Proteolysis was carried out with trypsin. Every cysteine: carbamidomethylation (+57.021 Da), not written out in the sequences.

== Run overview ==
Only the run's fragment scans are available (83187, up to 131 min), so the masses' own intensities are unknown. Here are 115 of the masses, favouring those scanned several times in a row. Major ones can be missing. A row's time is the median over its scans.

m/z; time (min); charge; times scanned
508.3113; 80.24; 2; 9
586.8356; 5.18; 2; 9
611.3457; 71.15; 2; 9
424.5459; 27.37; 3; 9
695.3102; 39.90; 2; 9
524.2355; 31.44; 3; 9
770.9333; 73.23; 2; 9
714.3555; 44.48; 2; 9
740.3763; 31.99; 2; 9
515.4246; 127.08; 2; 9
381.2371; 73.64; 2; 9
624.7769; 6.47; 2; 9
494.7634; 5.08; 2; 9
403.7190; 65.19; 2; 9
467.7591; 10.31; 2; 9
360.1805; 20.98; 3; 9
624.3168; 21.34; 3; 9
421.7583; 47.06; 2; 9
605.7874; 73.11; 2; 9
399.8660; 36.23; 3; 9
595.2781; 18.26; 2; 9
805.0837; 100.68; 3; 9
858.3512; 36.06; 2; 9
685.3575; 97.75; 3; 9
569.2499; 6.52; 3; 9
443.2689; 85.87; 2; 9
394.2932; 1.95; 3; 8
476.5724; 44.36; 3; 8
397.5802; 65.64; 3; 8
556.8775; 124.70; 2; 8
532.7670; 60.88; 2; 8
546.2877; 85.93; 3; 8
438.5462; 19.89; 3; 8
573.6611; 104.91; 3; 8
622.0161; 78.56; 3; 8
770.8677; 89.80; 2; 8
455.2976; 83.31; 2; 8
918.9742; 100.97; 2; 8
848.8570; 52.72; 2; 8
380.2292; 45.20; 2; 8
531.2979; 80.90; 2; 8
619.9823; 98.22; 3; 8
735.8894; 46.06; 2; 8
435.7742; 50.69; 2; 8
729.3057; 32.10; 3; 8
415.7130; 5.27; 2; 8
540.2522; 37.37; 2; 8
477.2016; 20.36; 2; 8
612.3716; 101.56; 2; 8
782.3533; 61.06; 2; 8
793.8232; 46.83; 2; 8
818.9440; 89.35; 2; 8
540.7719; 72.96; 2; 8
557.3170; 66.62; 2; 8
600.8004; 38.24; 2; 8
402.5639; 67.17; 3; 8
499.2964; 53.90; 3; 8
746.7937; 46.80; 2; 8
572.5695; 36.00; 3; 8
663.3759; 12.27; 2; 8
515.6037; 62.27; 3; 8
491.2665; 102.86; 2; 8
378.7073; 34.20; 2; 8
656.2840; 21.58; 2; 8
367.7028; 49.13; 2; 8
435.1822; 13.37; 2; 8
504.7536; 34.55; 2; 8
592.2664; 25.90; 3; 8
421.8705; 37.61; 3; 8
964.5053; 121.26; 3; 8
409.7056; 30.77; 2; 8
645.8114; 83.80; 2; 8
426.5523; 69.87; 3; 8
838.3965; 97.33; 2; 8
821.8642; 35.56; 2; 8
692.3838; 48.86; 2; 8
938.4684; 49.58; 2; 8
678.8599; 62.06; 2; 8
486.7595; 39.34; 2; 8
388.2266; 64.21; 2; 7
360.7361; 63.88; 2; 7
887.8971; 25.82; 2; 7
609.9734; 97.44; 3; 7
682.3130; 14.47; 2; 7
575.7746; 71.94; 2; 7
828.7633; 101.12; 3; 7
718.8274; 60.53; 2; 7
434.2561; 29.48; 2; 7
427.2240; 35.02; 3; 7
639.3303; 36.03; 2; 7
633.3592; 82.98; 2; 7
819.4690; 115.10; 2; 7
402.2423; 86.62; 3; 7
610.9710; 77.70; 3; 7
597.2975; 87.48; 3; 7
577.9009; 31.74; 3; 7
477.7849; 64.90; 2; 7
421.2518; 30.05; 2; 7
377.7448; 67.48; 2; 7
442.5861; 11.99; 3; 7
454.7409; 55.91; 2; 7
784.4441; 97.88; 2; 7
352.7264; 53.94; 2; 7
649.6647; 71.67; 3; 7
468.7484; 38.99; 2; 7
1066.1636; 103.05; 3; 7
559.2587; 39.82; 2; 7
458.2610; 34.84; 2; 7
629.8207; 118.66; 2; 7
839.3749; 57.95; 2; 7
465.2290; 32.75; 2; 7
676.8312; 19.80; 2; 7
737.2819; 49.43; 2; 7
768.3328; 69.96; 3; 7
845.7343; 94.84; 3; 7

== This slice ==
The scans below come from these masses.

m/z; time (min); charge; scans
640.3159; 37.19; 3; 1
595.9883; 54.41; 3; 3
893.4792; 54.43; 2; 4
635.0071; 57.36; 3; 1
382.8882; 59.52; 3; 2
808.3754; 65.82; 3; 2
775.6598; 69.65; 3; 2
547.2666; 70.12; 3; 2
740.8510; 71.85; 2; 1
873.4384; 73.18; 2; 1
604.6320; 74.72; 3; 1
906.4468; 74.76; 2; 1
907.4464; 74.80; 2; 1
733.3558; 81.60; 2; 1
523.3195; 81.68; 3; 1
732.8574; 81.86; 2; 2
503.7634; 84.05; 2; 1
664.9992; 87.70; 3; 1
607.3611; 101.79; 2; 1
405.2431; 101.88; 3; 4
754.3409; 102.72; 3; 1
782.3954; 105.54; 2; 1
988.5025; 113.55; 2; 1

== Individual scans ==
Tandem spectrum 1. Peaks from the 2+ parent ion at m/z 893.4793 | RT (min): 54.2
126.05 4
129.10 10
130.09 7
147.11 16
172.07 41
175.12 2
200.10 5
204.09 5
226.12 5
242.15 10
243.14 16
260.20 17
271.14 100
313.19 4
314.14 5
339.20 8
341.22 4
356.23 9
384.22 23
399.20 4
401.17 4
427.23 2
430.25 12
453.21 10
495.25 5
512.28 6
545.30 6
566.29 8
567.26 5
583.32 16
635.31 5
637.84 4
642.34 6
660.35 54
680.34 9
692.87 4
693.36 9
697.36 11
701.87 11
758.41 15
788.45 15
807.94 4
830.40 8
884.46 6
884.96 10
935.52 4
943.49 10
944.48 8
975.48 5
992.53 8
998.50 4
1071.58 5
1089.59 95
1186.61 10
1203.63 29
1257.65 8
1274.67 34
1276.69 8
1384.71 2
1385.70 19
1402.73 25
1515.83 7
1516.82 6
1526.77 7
Matched peaks:
y1 +K 147.11
y2 +I 260.20
y6 660.35
y7 +K 788.45
y8 +F 935.52
y9 +G 992.53
y10 +P 1089.59
y10^2 545.30
y11 +N 1203.63
y12 +A 1274.67
y12^2 637.84
y13 +Q 1402.73
y13^2 701.87
y14^2 +I 758.41
y15^2 +V 807.94
b2 +GN 172.07
b3 +V 271.14
b4 +I 384.22
b5 +Q 512.28
b6 +A 583.32
b7 +N 697.36
b10 +PGF 998.50
b15 1526.77
y1-18 129.10
y1-17 130.09
y6-18 642.34
y10-18 1071.58
y11-17 1186.61
y12-17 1257.65
y13-18 1384.71
y13-17 1385.70
y13-18^2 692.87
y13-17^2 693.36
b5-17 495.25
b6-17 566.29
b7-17 680.34
a3 243.14
a4 356.23
p-18^2 884.46
p-17^2 884.96
internal-QA 200.10
internal-IQ 242.15
internal-IQA 313.19
internal-QAN 314.14
internal-VIQ 341.22
internal-PSSE 401.17
internal-IQAN 427.23
internal-PGFK 430.25
Best match: GNVIQANPGFKPSSEIK (99%)

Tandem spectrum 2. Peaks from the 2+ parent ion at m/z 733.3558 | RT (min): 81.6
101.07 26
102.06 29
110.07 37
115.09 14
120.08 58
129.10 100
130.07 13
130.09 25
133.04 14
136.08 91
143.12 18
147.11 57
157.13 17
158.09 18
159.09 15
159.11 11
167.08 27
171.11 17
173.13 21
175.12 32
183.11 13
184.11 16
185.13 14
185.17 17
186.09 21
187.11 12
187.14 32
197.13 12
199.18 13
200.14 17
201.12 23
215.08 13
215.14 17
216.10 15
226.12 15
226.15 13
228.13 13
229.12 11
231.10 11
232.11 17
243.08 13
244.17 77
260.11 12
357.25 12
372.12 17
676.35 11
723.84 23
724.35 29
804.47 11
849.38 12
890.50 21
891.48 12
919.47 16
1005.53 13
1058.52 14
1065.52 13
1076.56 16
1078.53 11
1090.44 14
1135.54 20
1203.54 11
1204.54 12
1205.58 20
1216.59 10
Matched peaks:
y1 +K 147.11
y2 +P 244.17
y3 +L 357.25
y8 890.50
y9 +D 1005.53
y10 +A 1076.56
b2 +QM 260.11
y1-18 129.10
y1-17 130.09
y2-18 226.15
b2-17 243.08
b3-17 372.12
b10-18 1090.44
b11-18 1203.54
b11-17 1204.54
a1 101.07
a2 232.11
p-18^2 723.84
p-17^2 724.35
Imm-E 102.06
Imm-F 120.08
Best match: QMEADGTFEVLPK picked at isotope +1 (99%)

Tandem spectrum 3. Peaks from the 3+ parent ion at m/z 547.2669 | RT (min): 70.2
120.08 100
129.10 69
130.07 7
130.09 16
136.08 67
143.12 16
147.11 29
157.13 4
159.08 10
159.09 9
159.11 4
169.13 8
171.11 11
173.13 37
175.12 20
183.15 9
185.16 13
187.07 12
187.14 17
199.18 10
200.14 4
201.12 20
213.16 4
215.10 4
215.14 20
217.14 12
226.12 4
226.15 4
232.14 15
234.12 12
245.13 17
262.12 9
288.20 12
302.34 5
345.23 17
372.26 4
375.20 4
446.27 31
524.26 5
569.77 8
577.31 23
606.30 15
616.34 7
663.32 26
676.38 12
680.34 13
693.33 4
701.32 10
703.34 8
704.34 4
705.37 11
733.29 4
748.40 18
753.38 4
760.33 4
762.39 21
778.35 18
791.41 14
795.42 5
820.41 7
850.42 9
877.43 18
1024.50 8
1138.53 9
Matched peaks:
y1 +R 175.12
y2 +G 232.14
y3 +L 345.23
y4 +T 446.27
y5 +C 606.30
y6 +G 663.32
y7 +D 778.35
b4 577.31
b5 +V 676.38
b6 +D 791.41
y7-18 760.33
Imm-Y 136.08
Imm-W 159.09
Best match: KWYVVDADGCTLGR (99%)

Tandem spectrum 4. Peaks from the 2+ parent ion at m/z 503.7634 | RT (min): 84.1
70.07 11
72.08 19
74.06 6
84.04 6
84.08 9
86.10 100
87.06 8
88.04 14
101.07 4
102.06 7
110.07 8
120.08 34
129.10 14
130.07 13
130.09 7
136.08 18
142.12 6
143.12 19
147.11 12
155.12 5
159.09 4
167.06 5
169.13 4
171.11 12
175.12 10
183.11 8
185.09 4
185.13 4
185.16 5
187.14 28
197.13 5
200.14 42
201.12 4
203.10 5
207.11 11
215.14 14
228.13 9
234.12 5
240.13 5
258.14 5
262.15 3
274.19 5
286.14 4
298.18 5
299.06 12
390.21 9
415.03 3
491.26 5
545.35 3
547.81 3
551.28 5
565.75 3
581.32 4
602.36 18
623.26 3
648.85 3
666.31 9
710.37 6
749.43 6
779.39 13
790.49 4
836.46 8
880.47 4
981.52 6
Matched peaks:
y1 +K 147.11
y4 +QFE 551.28
y5 +D 666.31
y6 +L 779.39
b2 +NL 228.13
y1-18 129.10
y1-17 130.09
y2-18 258.14
a1 87.06
a2 200.14
Imm-E-18 84.04
Imm-K-17 84.08
Imm-L/I 86.10
Imm-D 88.04
Imm-Q 101.07
Imm-E 102.06
Imm-F 120.08
Best match: NLLDQFEK (75%)

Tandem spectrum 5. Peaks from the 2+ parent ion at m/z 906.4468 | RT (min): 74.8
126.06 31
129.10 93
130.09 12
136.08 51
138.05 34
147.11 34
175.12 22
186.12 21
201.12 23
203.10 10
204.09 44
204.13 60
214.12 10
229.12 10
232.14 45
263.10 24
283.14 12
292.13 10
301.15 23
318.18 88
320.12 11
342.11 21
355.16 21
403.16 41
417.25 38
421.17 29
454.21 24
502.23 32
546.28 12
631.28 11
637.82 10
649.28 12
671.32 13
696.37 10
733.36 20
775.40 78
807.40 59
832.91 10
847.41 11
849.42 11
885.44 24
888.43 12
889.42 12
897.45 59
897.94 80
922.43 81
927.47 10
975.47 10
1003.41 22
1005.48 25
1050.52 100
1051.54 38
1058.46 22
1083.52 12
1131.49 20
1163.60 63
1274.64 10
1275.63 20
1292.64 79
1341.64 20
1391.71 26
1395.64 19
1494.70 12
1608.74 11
Matched peaks:
y1 +K 147.11
y2 +G 204.13
y3 +N 318.18
y4 +V 417.25
y5 +E 546.28
y8 +GGF 807.40
y9 +D 922.43
y10 +K 1050.52
y11 +L 1163.60
y12 +E 1292.64
y13 +V 1391.71
y13^2 696.37
y15^2 +GT 775.40
y16^2 +D 832.91
b2 +FD 263.10
b3 +G 320.12
b4 +T 421.17
b6 +VE 649.28
b9 +LKD 1005.48
b13 1395.64
b14 +V 1494.70
b15 +N 1608.74
y1-18 129.10
y1-17 130.09
y2-18 186.12
y3-17 301.15
y7-17 733.36
y12-18 1274.64
y12-17 1275.63
y12-18^2 637.82
b4-18 403.16
b5-18 502.23
b6-18 631.28
a3 292.13
p-18^2 897.45
p-17^2 897.94
internal-TV 201.12
internal-VN 214.12
internal-VE 229.12
Best match: FDGTVELKDGGFEVNGK (99%)

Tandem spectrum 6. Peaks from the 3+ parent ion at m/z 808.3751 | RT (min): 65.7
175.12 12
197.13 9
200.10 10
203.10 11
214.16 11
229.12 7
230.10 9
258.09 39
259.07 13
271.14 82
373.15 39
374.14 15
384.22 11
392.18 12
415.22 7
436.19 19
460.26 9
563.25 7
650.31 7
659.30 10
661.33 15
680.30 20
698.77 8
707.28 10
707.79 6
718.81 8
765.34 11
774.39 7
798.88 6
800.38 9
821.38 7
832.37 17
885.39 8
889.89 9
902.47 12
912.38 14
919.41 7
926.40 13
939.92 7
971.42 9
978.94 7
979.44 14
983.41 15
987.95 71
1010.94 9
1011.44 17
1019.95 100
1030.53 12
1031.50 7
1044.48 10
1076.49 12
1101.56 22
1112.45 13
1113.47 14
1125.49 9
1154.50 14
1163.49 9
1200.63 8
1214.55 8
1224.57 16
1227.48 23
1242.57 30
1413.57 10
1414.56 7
Matched peaks:
y1 +R 175.12
y3 +ER 460.26
y6 +YM(ox)D 885.39
y11^2 718.81
y13^2 +VQ 832.37
y14^2 +D 889.89
y15^2 +Y 971.42
y16^2 +P 1019.95
y17^2 +L 1076.49
b3 +AAQ 271.14
b4 +L 384.22
y6-64 821.38
y13-64^2 800.38
y16-64^2 987.95
y16-18^2 1010.94
y16-17^2 1011.44
y17-64^2 1044.48
internal-IDY 392.18
Best match: AAQLPYDVQHADIDYM(ox)DERR picked at isotope +1 (90%)

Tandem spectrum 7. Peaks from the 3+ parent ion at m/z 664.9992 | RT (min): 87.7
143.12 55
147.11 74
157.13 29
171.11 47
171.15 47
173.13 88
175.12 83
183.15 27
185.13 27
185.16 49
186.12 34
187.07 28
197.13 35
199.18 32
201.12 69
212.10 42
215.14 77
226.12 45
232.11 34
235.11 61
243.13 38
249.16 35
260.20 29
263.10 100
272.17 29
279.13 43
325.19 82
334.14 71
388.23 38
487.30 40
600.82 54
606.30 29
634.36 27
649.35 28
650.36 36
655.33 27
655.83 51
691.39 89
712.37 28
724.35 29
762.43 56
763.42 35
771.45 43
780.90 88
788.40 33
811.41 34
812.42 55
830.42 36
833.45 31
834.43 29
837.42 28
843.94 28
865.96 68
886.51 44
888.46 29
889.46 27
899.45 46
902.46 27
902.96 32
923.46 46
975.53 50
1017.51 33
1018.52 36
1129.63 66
Matched peaks:
y1 +K 147.11
y7 834.43
y12^2 724.35
y13^2 +I 780.90
y14^2 +V 830.42
y15^2 +A 865.96
y16^2 +D 923.46
b2 +FD 263.10
b3 +A 334.14
a2 235.11
Best match: FDAVIEFSHLDKEDLSK (75%)

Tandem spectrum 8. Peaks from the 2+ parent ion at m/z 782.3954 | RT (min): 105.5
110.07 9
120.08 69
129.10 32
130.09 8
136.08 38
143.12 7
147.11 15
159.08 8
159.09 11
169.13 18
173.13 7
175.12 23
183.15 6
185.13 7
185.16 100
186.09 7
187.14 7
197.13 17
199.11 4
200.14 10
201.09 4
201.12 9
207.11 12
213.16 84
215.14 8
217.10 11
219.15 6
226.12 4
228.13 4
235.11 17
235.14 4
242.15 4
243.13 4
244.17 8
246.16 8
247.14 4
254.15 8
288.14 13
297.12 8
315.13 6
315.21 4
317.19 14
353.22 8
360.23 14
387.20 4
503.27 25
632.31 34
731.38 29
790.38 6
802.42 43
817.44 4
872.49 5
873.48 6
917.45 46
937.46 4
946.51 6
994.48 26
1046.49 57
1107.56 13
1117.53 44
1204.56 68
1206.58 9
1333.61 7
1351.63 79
Matched peaks:
y1 +R 175.12
y2 +A 246.16
y3 +A 317.19
y4 +W 503.27
y5 +E 632.31
y6 +V 731.38
y7 +A 802.42
y8 +D 917.45
y9 +E 1046.49
y10 +A 1117.53
y11 +S 1204.56
y12 +F 1351.63
b2 +IV 213.16
b3 +F 360.23
y12-18 1333.61
a2 185.16
internal-SA 159.08
internal-AE 201.09
internal-FS-28 207.11
internal-FS-18 217.10
internal-VF-28 219.15
internal-FS 235.11
internal-VF 247.14
Imm-F 120.08
Imm-W 159.09
Best match: IVFSAEDAVEWAAR (99%)

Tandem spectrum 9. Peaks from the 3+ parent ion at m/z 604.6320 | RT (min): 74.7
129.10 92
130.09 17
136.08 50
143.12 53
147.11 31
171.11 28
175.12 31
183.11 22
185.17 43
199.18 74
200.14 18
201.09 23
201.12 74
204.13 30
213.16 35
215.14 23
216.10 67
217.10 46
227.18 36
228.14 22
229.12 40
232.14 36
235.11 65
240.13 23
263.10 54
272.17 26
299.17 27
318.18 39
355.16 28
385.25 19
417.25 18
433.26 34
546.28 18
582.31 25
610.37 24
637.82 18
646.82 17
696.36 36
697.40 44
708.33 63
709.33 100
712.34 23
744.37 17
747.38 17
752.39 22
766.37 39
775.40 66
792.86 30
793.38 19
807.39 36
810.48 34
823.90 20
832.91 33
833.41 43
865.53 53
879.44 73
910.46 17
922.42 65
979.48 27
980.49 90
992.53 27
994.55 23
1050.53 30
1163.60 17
The same neutral mass as scan 5, in a different charge state and at about the same time. Recurring here: that scan's y5, y8, y9, y10, y11, y13^2, y15^2 and y16^2.
Matched peaks:
y1 +K 147.11
y2 +G 204.13
y3 +N 318.18
y4 +V 417.25
y5 +E 546.28
y8 +GGF 807.39
y9 +D 922.42
y10 +K 1050.53
y11 +L 1163.60
y11^2 582.31
y12^2 +E 646.82
y13^2 +V 696.36
y15^2 +GT 775.40
y16^2 +D 832.91
b2 +FD 263.10
y1-18 129.10
y1-17 130.09
y12-18^2 637.82
y16-18^2 823.90
a2 235.11
y16^2 iso1 833.41
Best match: FDGTVELKDGGFEVNGK (99%)

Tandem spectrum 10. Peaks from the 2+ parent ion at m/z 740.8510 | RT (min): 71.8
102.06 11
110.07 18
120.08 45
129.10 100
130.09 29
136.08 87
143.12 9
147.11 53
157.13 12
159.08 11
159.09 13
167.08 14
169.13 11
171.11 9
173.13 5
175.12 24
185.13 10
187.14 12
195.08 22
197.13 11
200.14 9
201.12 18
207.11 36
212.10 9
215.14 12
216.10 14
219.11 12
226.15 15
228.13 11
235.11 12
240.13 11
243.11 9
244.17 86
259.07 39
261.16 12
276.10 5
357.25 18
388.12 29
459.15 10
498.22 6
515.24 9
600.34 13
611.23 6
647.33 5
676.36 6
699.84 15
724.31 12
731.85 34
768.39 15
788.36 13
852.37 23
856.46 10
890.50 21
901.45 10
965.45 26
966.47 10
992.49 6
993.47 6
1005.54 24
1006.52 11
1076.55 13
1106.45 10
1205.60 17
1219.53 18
Matched peaks:
y1 +K 147.11
y2 +P 244.17
y3 +L 357.25
y8 890.50
y9 +D 1005.54
y10 +A 1076.55
y11 +E 1205.60
b2 +QM(ox) 276.10
y1-18 129.10
y1-17 130.09
y2-18 226.15
b2-64 212.10
b2-17 259.07
b3-17 388.12
b4-17 459.15
b10-18 1106.45
b11-18 1219.53
p-18^2 731.85
Imm-E 102.06
Imm-F 120.08
Best match: QM(ox)EADGTFEVLPK (99%)

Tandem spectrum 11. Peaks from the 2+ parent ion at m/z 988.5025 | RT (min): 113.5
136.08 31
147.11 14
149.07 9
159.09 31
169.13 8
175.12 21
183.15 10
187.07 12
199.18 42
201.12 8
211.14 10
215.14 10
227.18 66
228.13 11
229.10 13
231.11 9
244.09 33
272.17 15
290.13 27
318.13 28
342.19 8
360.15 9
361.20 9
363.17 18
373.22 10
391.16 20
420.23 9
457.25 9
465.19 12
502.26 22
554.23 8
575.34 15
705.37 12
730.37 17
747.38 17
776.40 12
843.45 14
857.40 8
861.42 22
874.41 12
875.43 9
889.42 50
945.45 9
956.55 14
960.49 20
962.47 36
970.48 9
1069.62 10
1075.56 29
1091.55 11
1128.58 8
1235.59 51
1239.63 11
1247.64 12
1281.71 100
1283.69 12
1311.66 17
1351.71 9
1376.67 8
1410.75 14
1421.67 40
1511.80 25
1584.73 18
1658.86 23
Matched peaks:
y1 +R 175.12
y3 +PT 373.22
y4 +E 502.26
y6 +LD 730.37
y7 +I 843.45
y8 +L 956.55
y9 +I 1069.62
y11 +PD 1281.71
y12 +E 1410.75
y13 +T 1511.80
y14 +F 1658.86
b2 +WM 318.13
b3 +F 465.19
a2 290.13
Imm-W 159.09
Best match: WMFTEPDILILDEPTR (90%)
Probably mixed in: DAGFYWCLTNGDTLWR (2+), giving b2 187.07, b3 244.09, y2 361.20, b4 391.16, b5 554.23, y6 747.38, y7 861.42, y8 962.47, y9 1075.56, y10 1235.59, y11 1421.67, y12 1584.73

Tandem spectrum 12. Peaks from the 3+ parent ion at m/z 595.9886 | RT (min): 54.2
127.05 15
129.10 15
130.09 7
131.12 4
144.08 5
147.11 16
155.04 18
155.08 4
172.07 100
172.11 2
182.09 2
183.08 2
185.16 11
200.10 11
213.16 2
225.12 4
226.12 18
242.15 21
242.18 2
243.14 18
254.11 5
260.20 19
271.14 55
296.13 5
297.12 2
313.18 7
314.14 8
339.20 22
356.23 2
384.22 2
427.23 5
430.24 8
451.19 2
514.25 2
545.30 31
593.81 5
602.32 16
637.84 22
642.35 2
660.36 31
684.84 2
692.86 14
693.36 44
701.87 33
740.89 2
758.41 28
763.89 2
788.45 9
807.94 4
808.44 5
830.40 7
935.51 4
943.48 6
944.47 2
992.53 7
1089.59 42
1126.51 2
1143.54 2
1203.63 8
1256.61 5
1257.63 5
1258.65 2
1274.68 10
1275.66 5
Same neutral mass as scan 1, at another charge and at about the same time. The peaks in common include that scan's y10, y10^2, y11, y12, y12^2, y13^2, y14^2 and y15^2.
Matched peaks:
y1 +K 147.11
y2 +I 260.20
y6 660.36
y7 +K 788.45
y9 +GF 992.53
y10 +P 1089.59
y10^2 545.30
y11 +N 1203.63
y11^2 602.32
y12 +A 1274.68
y12^2 637.84
y13^2 +Q 701.87
y14^2 +I 758.41
y15^2 +V 807.94
b2 +GN 172.07
b3 +V 271.14
b4 +I 384.22
y1-18 129.10
y1-17 130.09
y6-18 642.35
y11-17^2 593.81
y13-18^2 692.86
y13-17^2 693.36
b2-17 155.04
b3-17 254.11
a2 144.08
a3 243.14
a4 356.23
internal-PG 155.08
internal-QA-28 172.11
internal-VI-28 185.16
internal-QA 200.10
internal-VI 213.16
internal-IQ 242.15
internal-IQA 313.18
internal-QAN 314.14
internal-IQAN 427.23
internal-PGFK 430.24
internal-PSSEI 514.25
y15^2 iso1 808.44
Best match: GNVIQANPGFKPSSEIK (99%)

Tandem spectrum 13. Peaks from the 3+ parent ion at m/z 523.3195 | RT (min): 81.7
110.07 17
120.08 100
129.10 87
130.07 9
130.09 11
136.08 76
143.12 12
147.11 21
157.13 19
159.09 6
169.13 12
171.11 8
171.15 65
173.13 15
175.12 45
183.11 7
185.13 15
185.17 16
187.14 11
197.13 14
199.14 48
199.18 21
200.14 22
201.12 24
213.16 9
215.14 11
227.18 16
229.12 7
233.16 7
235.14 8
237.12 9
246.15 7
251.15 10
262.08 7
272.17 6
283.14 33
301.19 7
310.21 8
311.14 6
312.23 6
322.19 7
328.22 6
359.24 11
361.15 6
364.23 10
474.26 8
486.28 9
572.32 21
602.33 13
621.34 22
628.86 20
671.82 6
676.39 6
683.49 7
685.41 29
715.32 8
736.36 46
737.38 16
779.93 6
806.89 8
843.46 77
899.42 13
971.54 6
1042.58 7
Matched peaks:
y1 +R 175.12
y7 843.46
y8 +K 971.54
y8^2 486.28
y9 +A 1042.58
y10^2 +T 572.32
y11^2 +L 628.86
y12^2 +L 685.41
b2 +VV 199.14
b3 +L 312.23
a2 171.15
internal-TAK 301.19
internal-LLT-18 310.21
internal-LLT 328.22
Best match: VVLLTAKPETILDR (99%)

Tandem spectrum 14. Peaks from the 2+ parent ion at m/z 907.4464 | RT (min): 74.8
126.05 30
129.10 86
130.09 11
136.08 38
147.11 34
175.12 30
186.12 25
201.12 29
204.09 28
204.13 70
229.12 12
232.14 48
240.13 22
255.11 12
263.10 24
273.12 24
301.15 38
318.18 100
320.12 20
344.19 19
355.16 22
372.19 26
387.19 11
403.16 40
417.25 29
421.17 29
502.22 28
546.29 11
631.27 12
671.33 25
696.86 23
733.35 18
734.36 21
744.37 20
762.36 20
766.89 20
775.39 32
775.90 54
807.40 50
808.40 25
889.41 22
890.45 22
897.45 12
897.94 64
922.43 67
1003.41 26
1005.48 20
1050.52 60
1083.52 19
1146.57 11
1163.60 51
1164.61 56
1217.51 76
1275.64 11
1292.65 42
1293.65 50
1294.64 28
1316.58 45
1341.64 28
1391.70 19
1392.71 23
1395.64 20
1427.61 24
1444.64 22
Matched peaks:
y1 +K 147.11
y2 +G 204.13
y3 +N 318.18
y4 +V 417.25
y5 +E 546.29
y8 +GGF 807.40
y9 +D 922.43
y10 +K 1050.52
y11 +L 1163.60
y12 +E 1292.65
y15^2 +GTV 775.39
b2 +FD 263.10
b3 +G 320.12
b4 +T 421.17
b7 +VEL 762.36
b8 +K 890.45
b9 +D 1005.48
b13 1395.64
y1-18 129.10
y1-17 130.09
y2-18 186.12
y3-17 301.15
y7-17 733.35
y11-17 1146.57
y15-17^2 766.89
b4-18 403.16
b5-18 502.22
b6-18 631.27
internal-TV 201.12
internal-VE 229.12
internal-GTVE 387.19
y15^2 iso1 775.90
y11 iso1 1164.61
y12 iso1 1293.65
Best match: FDGTVELKDGGFEVNGK picked at isotope +2 (99%)

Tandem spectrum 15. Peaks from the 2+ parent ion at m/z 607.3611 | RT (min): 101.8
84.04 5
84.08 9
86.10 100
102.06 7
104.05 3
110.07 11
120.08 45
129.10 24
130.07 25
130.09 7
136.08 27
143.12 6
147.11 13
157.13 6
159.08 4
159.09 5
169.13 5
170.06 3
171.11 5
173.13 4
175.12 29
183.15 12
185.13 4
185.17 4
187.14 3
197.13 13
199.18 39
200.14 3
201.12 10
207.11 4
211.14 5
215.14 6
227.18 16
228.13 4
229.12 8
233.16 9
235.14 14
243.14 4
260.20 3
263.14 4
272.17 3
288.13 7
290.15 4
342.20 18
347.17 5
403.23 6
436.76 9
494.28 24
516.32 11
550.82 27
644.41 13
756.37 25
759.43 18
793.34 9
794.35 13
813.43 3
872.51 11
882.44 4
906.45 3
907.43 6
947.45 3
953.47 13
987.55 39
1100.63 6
Matched peaks:
y1 +R 175.12
y2 +D 290.15
y3 +L 403.23
y4 +L 516.32
y5 +K 644.41
y6 +D 759.43
y7 +L 872.51
y7^2 436.76
y8 +D 987.55
y8^2 494.28
y9 +L 1100.63
y9^2 550.82
b2 +IL 227.18
b3 +D 342.20
a2 199.18
internal-LD-28 201.12
internal-LD 229.12
Imm-K-17 84.08
Imm-L/I 86.10
Best match: ILDLDKLLDR (99%)

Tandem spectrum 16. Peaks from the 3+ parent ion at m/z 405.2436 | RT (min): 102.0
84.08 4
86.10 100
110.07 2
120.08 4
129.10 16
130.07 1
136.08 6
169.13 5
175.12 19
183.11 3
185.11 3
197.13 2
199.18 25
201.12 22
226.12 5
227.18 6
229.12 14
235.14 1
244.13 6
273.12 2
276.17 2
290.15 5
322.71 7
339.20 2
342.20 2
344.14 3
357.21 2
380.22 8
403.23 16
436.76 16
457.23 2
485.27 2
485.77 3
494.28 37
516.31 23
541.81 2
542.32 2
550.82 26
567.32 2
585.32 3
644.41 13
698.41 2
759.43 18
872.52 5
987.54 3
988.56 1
Same neutral mass as scan 15, in a different charge state and at about the same time. The peaks in common include that scan's y4, y5, y6, y7, y7^2, y8, y8^2 and y9^2.
Matched peaks:
y1 +R 175.12
y2 +D 290.15
y3 +L 403.23
y4 +L 516.31
y5 +K 644.41
y5^2 322.71
y6 +D 759.43
y6^2 380.22
y7 +L 872.52
y7^2 436.76
y8 +D 987.54
y8^2 494.28
y9^2 +L 550.82
b2 +IL 227.18
b3 +D 342.20
b6 +LDK 698.41
y2-17 273.12
y8-18^2 485.27
y8-17^2 485.77
y9-18^2 541.81
a2 199.18
internal-LD-28 201.12
internal-LD 229.12
internal-DK 244.13
internal-DLD 344.14
internal-LDK 357.21
internal-LDLD 457.23
Imm-K-17 84.08
Imm-L/I 86.10
y9-18^2 iso1 542.32
Best match: ILDLDKLLDR (99%)

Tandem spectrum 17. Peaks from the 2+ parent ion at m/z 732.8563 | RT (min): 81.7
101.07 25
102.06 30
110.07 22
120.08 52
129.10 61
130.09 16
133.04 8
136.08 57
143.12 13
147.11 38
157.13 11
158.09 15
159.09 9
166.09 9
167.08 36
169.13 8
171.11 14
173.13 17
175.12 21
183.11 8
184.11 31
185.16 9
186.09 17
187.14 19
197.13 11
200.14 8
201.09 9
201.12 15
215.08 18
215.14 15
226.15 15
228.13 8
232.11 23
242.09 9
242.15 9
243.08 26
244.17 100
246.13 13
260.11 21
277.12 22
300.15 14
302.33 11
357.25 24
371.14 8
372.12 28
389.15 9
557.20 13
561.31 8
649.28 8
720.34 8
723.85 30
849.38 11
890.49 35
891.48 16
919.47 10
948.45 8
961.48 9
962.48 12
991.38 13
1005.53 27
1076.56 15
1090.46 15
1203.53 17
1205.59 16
Relative to scan 10, the neutral mass is about 15.99 Da lighter. Shared peaks include scan 10's y1, y2, y3, y8, y9, y10 and y11. Moved by the same mass: scan 10's b2 to 260.11.
Matched peaks:
y1 +K 147.11
y2 +P 244.17
y3 +L 357.25
y8 890.49
y9 +D 1005.53
y10 +A 1076.56
y11 +E 1205.59
b2 +QM 260.11
b3 +E 389.15
y1-18 129.10
y1-17 130.09
y2-18 226.15
b2-18 242.09
b2-17 243.08
b3-18 371.14
b3-17 372.12
b5-18 557.20
b9-18 991.38
b10-18 1090.46
b11-18 1203.53
a1 101.07
a2 232.11
p-18^2 723.85
internal-EA 201.09
internal-FE 277.12
Imm-E 102.06
Imm-F 120.08
Best match: QMEADGTFEVLPK (99%)

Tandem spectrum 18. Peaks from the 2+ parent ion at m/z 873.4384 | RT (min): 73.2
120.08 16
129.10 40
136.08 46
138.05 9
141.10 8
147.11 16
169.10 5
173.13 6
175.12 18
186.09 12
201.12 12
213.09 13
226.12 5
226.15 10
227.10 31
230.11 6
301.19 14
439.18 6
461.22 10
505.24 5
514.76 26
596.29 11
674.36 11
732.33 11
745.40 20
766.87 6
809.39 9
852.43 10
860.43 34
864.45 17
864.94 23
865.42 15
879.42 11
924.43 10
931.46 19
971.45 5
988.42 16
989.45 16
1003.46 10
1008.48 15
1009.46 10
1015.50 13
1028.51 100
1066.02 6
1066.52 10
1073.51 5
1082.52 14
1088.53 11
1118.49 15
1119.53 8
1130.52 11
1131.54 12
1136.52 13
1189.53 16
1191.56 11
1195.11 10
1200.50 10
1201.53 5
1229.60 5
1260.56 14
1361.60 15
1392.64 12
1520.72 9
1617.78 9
Matched peaks:
y1 +R 175.12
y7 852.43
y8 +Y 1015.50
y9 +D 1130.52
y10 +V 1229.60
y11 +Y 1392.64
y12 +Q 1520.72
y13 +P 1617.78
y13^2 809.39
b2 +KP 226.15
p-18^2 864.45
p-17^2 864.94
Imm-Y 136.08
Best match: KPQYVDYGIMYVNR (99%)

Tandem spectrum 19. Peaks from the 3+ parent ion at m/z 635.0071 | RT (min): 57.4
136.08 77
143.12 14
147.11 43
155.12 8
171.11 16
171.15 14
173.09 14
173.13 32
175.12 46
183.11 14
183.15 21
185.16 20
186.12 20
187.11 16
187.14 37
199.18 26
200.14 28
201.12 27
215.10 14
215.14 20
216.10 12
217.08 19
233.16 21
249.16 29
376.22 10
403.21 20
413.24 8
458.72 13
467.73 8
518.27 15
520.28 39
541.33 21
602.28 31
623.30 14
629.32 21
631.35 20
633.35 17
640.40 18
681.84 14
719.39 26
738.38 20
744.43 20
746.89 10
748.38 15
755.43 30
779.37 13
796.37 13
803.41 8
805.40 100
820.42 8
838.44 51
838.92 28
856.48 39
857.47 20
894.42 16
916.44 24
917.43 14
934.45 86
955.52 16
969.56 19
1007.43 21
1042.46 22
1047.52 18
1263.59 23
Matched peaks:
y1 +K 147.11
y4 +TGA 376.22
y6 +EK 633.35
y7 +D 748.38
y8 +G 805.40
y8^2 403.21
y9 +E 934.45
y9^2 467.73
y10 +L 1047.52
y12 +DT 1263.59
y13^2 +V 681.84
y14^2 +L 738.38
y16^2 +AE 838.44
b5 541.33
b6 +V 640.40
b7 +D 755.43
b8 +T 856.48
b9 +L 969.56
y2-18 200.14
y2-17 201.12
y9-18 916.44
y9-17 917.43
y9-18^2 458.72
y12-18^2 623.30
p-17^3 629.32
internal-VA-28 143.12
internal-VA 171.11
internal-VD-28 187.11
internal-TL-28 187.14
internal-VD 215.10
internal-TL 215.14
internal-DT 217.08
internal-VAEL 413.24
Best match: KVAELVDTLEGDEKTGAK (99%)

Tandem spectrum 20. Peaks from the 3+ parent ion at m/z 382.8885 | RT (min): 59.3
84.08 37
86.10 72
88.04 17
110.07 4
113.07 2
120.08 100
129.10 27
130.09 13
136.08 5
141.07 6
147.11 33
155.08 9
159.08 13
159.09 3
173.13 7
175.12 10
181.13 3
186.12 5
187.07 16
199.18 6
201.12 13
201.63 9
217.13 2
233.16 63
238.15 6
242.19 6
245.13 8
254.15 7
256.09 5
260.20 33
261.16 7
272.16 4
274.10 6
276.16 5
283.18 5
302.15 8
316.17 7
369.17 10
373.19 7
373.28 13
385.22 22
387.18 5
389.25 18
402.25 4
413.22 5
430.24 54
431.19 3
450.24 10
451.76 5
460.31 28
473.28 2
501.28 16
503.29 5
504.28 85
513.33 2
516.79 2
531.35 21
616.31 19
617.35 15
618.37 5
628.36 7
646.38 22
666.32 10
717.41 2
Matched peaks:
y1 +K 147.11
y2 +L 260.20
y3 +L 373.28
y4 +S 460.31
y5 +A 531.35
y6 +D 646.38
y7 +A 717.41
b2 +KG 186.12
b3 +P 283.18
b4 +F 430.24
b5 +A 501.28
b6 +D 616.31
y1-18 129.10
y1-17 130.09
y2-18 242.19
y5-18 513.33
y6-18 628.36
b4-17 413.22
a4 402.25
internal-AS-18 141.07
internal-GP 155.08
internal-AS 159.08
internal-SL-28 173.13
internal-AD 187.07
internal-SL 201.12
internal-PF-28 217.13
internal-PF 245.13
internal-ASL-18 254.15
internal-DAS-18 256.09
internal-ASL 272.16
internal-DAS 274.10
internal-GPF 302.15
internal-PFA 316.17
internal-GPFA 373.19
internal-DASL 387.18
internal-PFAD 431.19
Imm-K-17 84.08
Imm-L/I 86.10
Imm-D 88.04
Imm-F 120.08
Best match: KGPFADASLLK (99%)

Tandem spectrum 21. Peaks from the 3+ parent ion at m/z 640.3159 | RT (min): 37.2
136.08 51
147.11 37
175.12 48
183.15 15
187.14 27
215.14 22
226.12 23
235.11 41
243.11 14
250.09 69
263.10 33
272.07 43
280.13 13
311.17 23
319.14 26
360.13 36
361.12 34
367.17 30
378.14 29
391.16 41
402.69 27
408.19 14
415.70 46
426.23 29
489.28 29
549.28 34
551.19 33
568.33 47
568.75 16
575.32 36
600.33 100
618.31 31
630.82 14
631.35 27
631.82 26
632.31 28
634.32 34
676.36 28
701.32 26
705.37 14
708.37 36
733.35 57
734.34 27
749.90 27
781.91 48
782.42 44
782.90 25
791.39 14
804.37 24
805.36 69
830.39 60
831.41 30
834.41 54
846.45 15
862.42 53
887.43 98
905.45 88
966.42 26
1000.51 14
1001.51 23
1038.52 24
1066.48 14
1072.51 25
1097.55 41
Matched peaks:
y1 +R 175.12
y5 489.28
y6 +E 618.31
y7 +D 733.35
y7^2 367.17
y8 +P 830.39
y8^2 415.70
y9 +G 887.43
y10 +L 1000.51
y11 +P 1097.55
y11^2 549.28
b9-18 804.37
b9-17 805.36
b9-18^2 402.69
b12-17 1072.51
p-18^3 634.32
internal-GAP 226.12
Best match: QGTNGVHGAPLGPDETAAAR (90%)

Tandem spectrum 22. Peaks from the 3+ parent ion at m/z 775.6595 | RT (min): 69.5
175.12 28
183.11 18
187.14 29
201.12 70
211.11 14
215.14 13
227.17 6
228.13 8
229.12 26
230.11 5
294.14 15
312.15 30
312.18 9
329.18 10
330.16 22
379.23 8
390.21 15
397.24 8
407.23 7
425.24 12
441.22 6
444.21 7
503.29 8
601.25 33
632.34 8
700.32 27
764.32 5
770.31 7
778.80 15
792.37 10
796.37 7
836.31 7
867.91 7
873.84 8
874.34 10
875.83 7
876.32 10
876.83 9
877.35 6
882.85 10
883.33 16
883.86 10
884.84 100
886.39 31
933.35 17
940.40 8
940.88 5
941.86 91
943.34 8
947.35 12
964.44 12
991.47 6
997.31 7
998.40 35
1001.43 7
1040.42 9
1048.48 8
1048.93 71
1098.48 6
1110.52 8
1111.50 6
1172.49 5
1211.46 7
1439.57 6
Matched peaks:
y1 +R 175.12
y3 +EH 441.22
y4 +C 601.25
y5 +V 700.32
y6 +W 886.39
y7 +D 1001.43
y9 +GN 1172.49
y13^2 836.31
y14^2 +P 884.84
y15^2 +N 941.86
y16^2 +I 998.40
y17^2 +T 1048.93
b2 +EV 229.12
b3 +T 330.16
b13 1439.57
y14-18^2 875.83
y15-17^2 933.35
y17-17^2 1040.42
b2-18 211.11
b3-18 312.15
b4-18 425.24
a2 201.12
internal-TI-28 187.14
internal-TI 215.14
internal-IN 228.13
internal-TIN 329.18
Best match: EVTINPDTTCGNDWVCEHR plus a sodium ion in place of a proton (+21.982 Da), site not determined (90%)

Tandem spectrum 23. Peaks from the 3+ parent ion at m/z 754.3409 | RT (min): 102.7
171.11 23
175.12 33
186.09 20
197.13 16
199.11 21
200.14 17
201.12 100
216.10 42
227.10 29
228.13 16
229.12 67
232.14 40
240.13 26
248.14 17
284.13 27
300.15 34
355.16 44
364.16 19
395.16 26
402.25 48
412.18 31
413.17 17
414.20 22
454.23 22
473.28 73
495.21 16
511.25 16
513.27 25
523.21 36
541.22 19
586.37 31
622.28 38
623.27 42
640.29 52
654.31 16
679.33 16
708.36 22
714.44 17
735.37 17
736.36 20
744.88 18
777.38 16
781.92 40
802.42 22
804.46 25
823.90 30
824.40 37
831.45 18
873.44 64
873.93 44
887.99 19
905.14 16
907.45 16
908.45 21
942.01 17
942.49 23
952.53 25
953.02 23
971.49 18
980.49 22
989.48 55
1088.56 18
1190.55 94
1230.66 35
Matched peaks:
y1 +R 175.12
y2 +G 232.14
y4 +GL 402.25
y5 +A 473.28
y6 +I 586.37
y9 +DCQ 989.48
y10 +V 1088.56
b2 +SQ 216.10
y9-18 971.49
Best match: SQFEASGDFDSVDCQIAGLGR picked at isotope +2 (90%)

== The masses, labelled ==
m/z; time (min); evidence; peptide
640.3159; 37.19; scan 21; QGTNGVHGAPLGPDETAAAR
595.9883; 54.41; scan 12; GNVIQANPGFKPSSEIK
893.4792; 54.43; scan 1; GNVIQANPGFKPSSEIK
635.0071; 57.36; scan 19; KVAELVDTLEGDEKTGAK
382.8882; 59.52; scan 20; KGPFADASLLK
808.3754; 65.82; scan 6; AAQLPYDVQHADIDYM(ox)DERR picked at isotope +1
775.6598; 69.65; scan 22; EVTINPDTTCGNDWVCEHR with a sodium ion in place of a proton (+21.982 Da); the site is not settled
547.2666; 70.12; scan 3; KWYVVDADGCTLGR
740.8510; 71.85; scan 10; QM(ox)EADGTFEVLPK
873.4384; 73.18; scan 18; KPQYVDYGIMYVNR
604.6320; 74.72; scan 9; FDGTVELKDGGFEVNGK
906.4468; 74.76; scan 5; FDGTVELKDGGFEVNGK
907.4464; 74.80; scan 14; FDGTVELKDGGFEVNGK picked at isotope +2
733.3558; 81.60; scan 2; QMEADGTFEVLPK picked at isotope +1
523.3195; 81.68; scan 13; VVLLTAKPETILDR
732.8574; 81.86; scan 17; QMEADGTFEVLPK
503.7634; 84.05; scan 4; NLLDQFEK (uncertain)
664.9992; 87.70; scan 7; FDAVIEFSHLDKEDLSK (uncertain)
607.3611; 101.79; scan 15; ILDLDKLLDR
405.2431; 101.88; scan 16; ILDLDKLLDR
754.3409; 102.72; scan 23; SQFEASGDFDSVDCQIAGLGR picked at isotope +2
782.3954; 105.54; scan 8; IVFSAEDAVEWAAR
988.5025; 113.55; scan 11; WMFTEPDILILDEPTR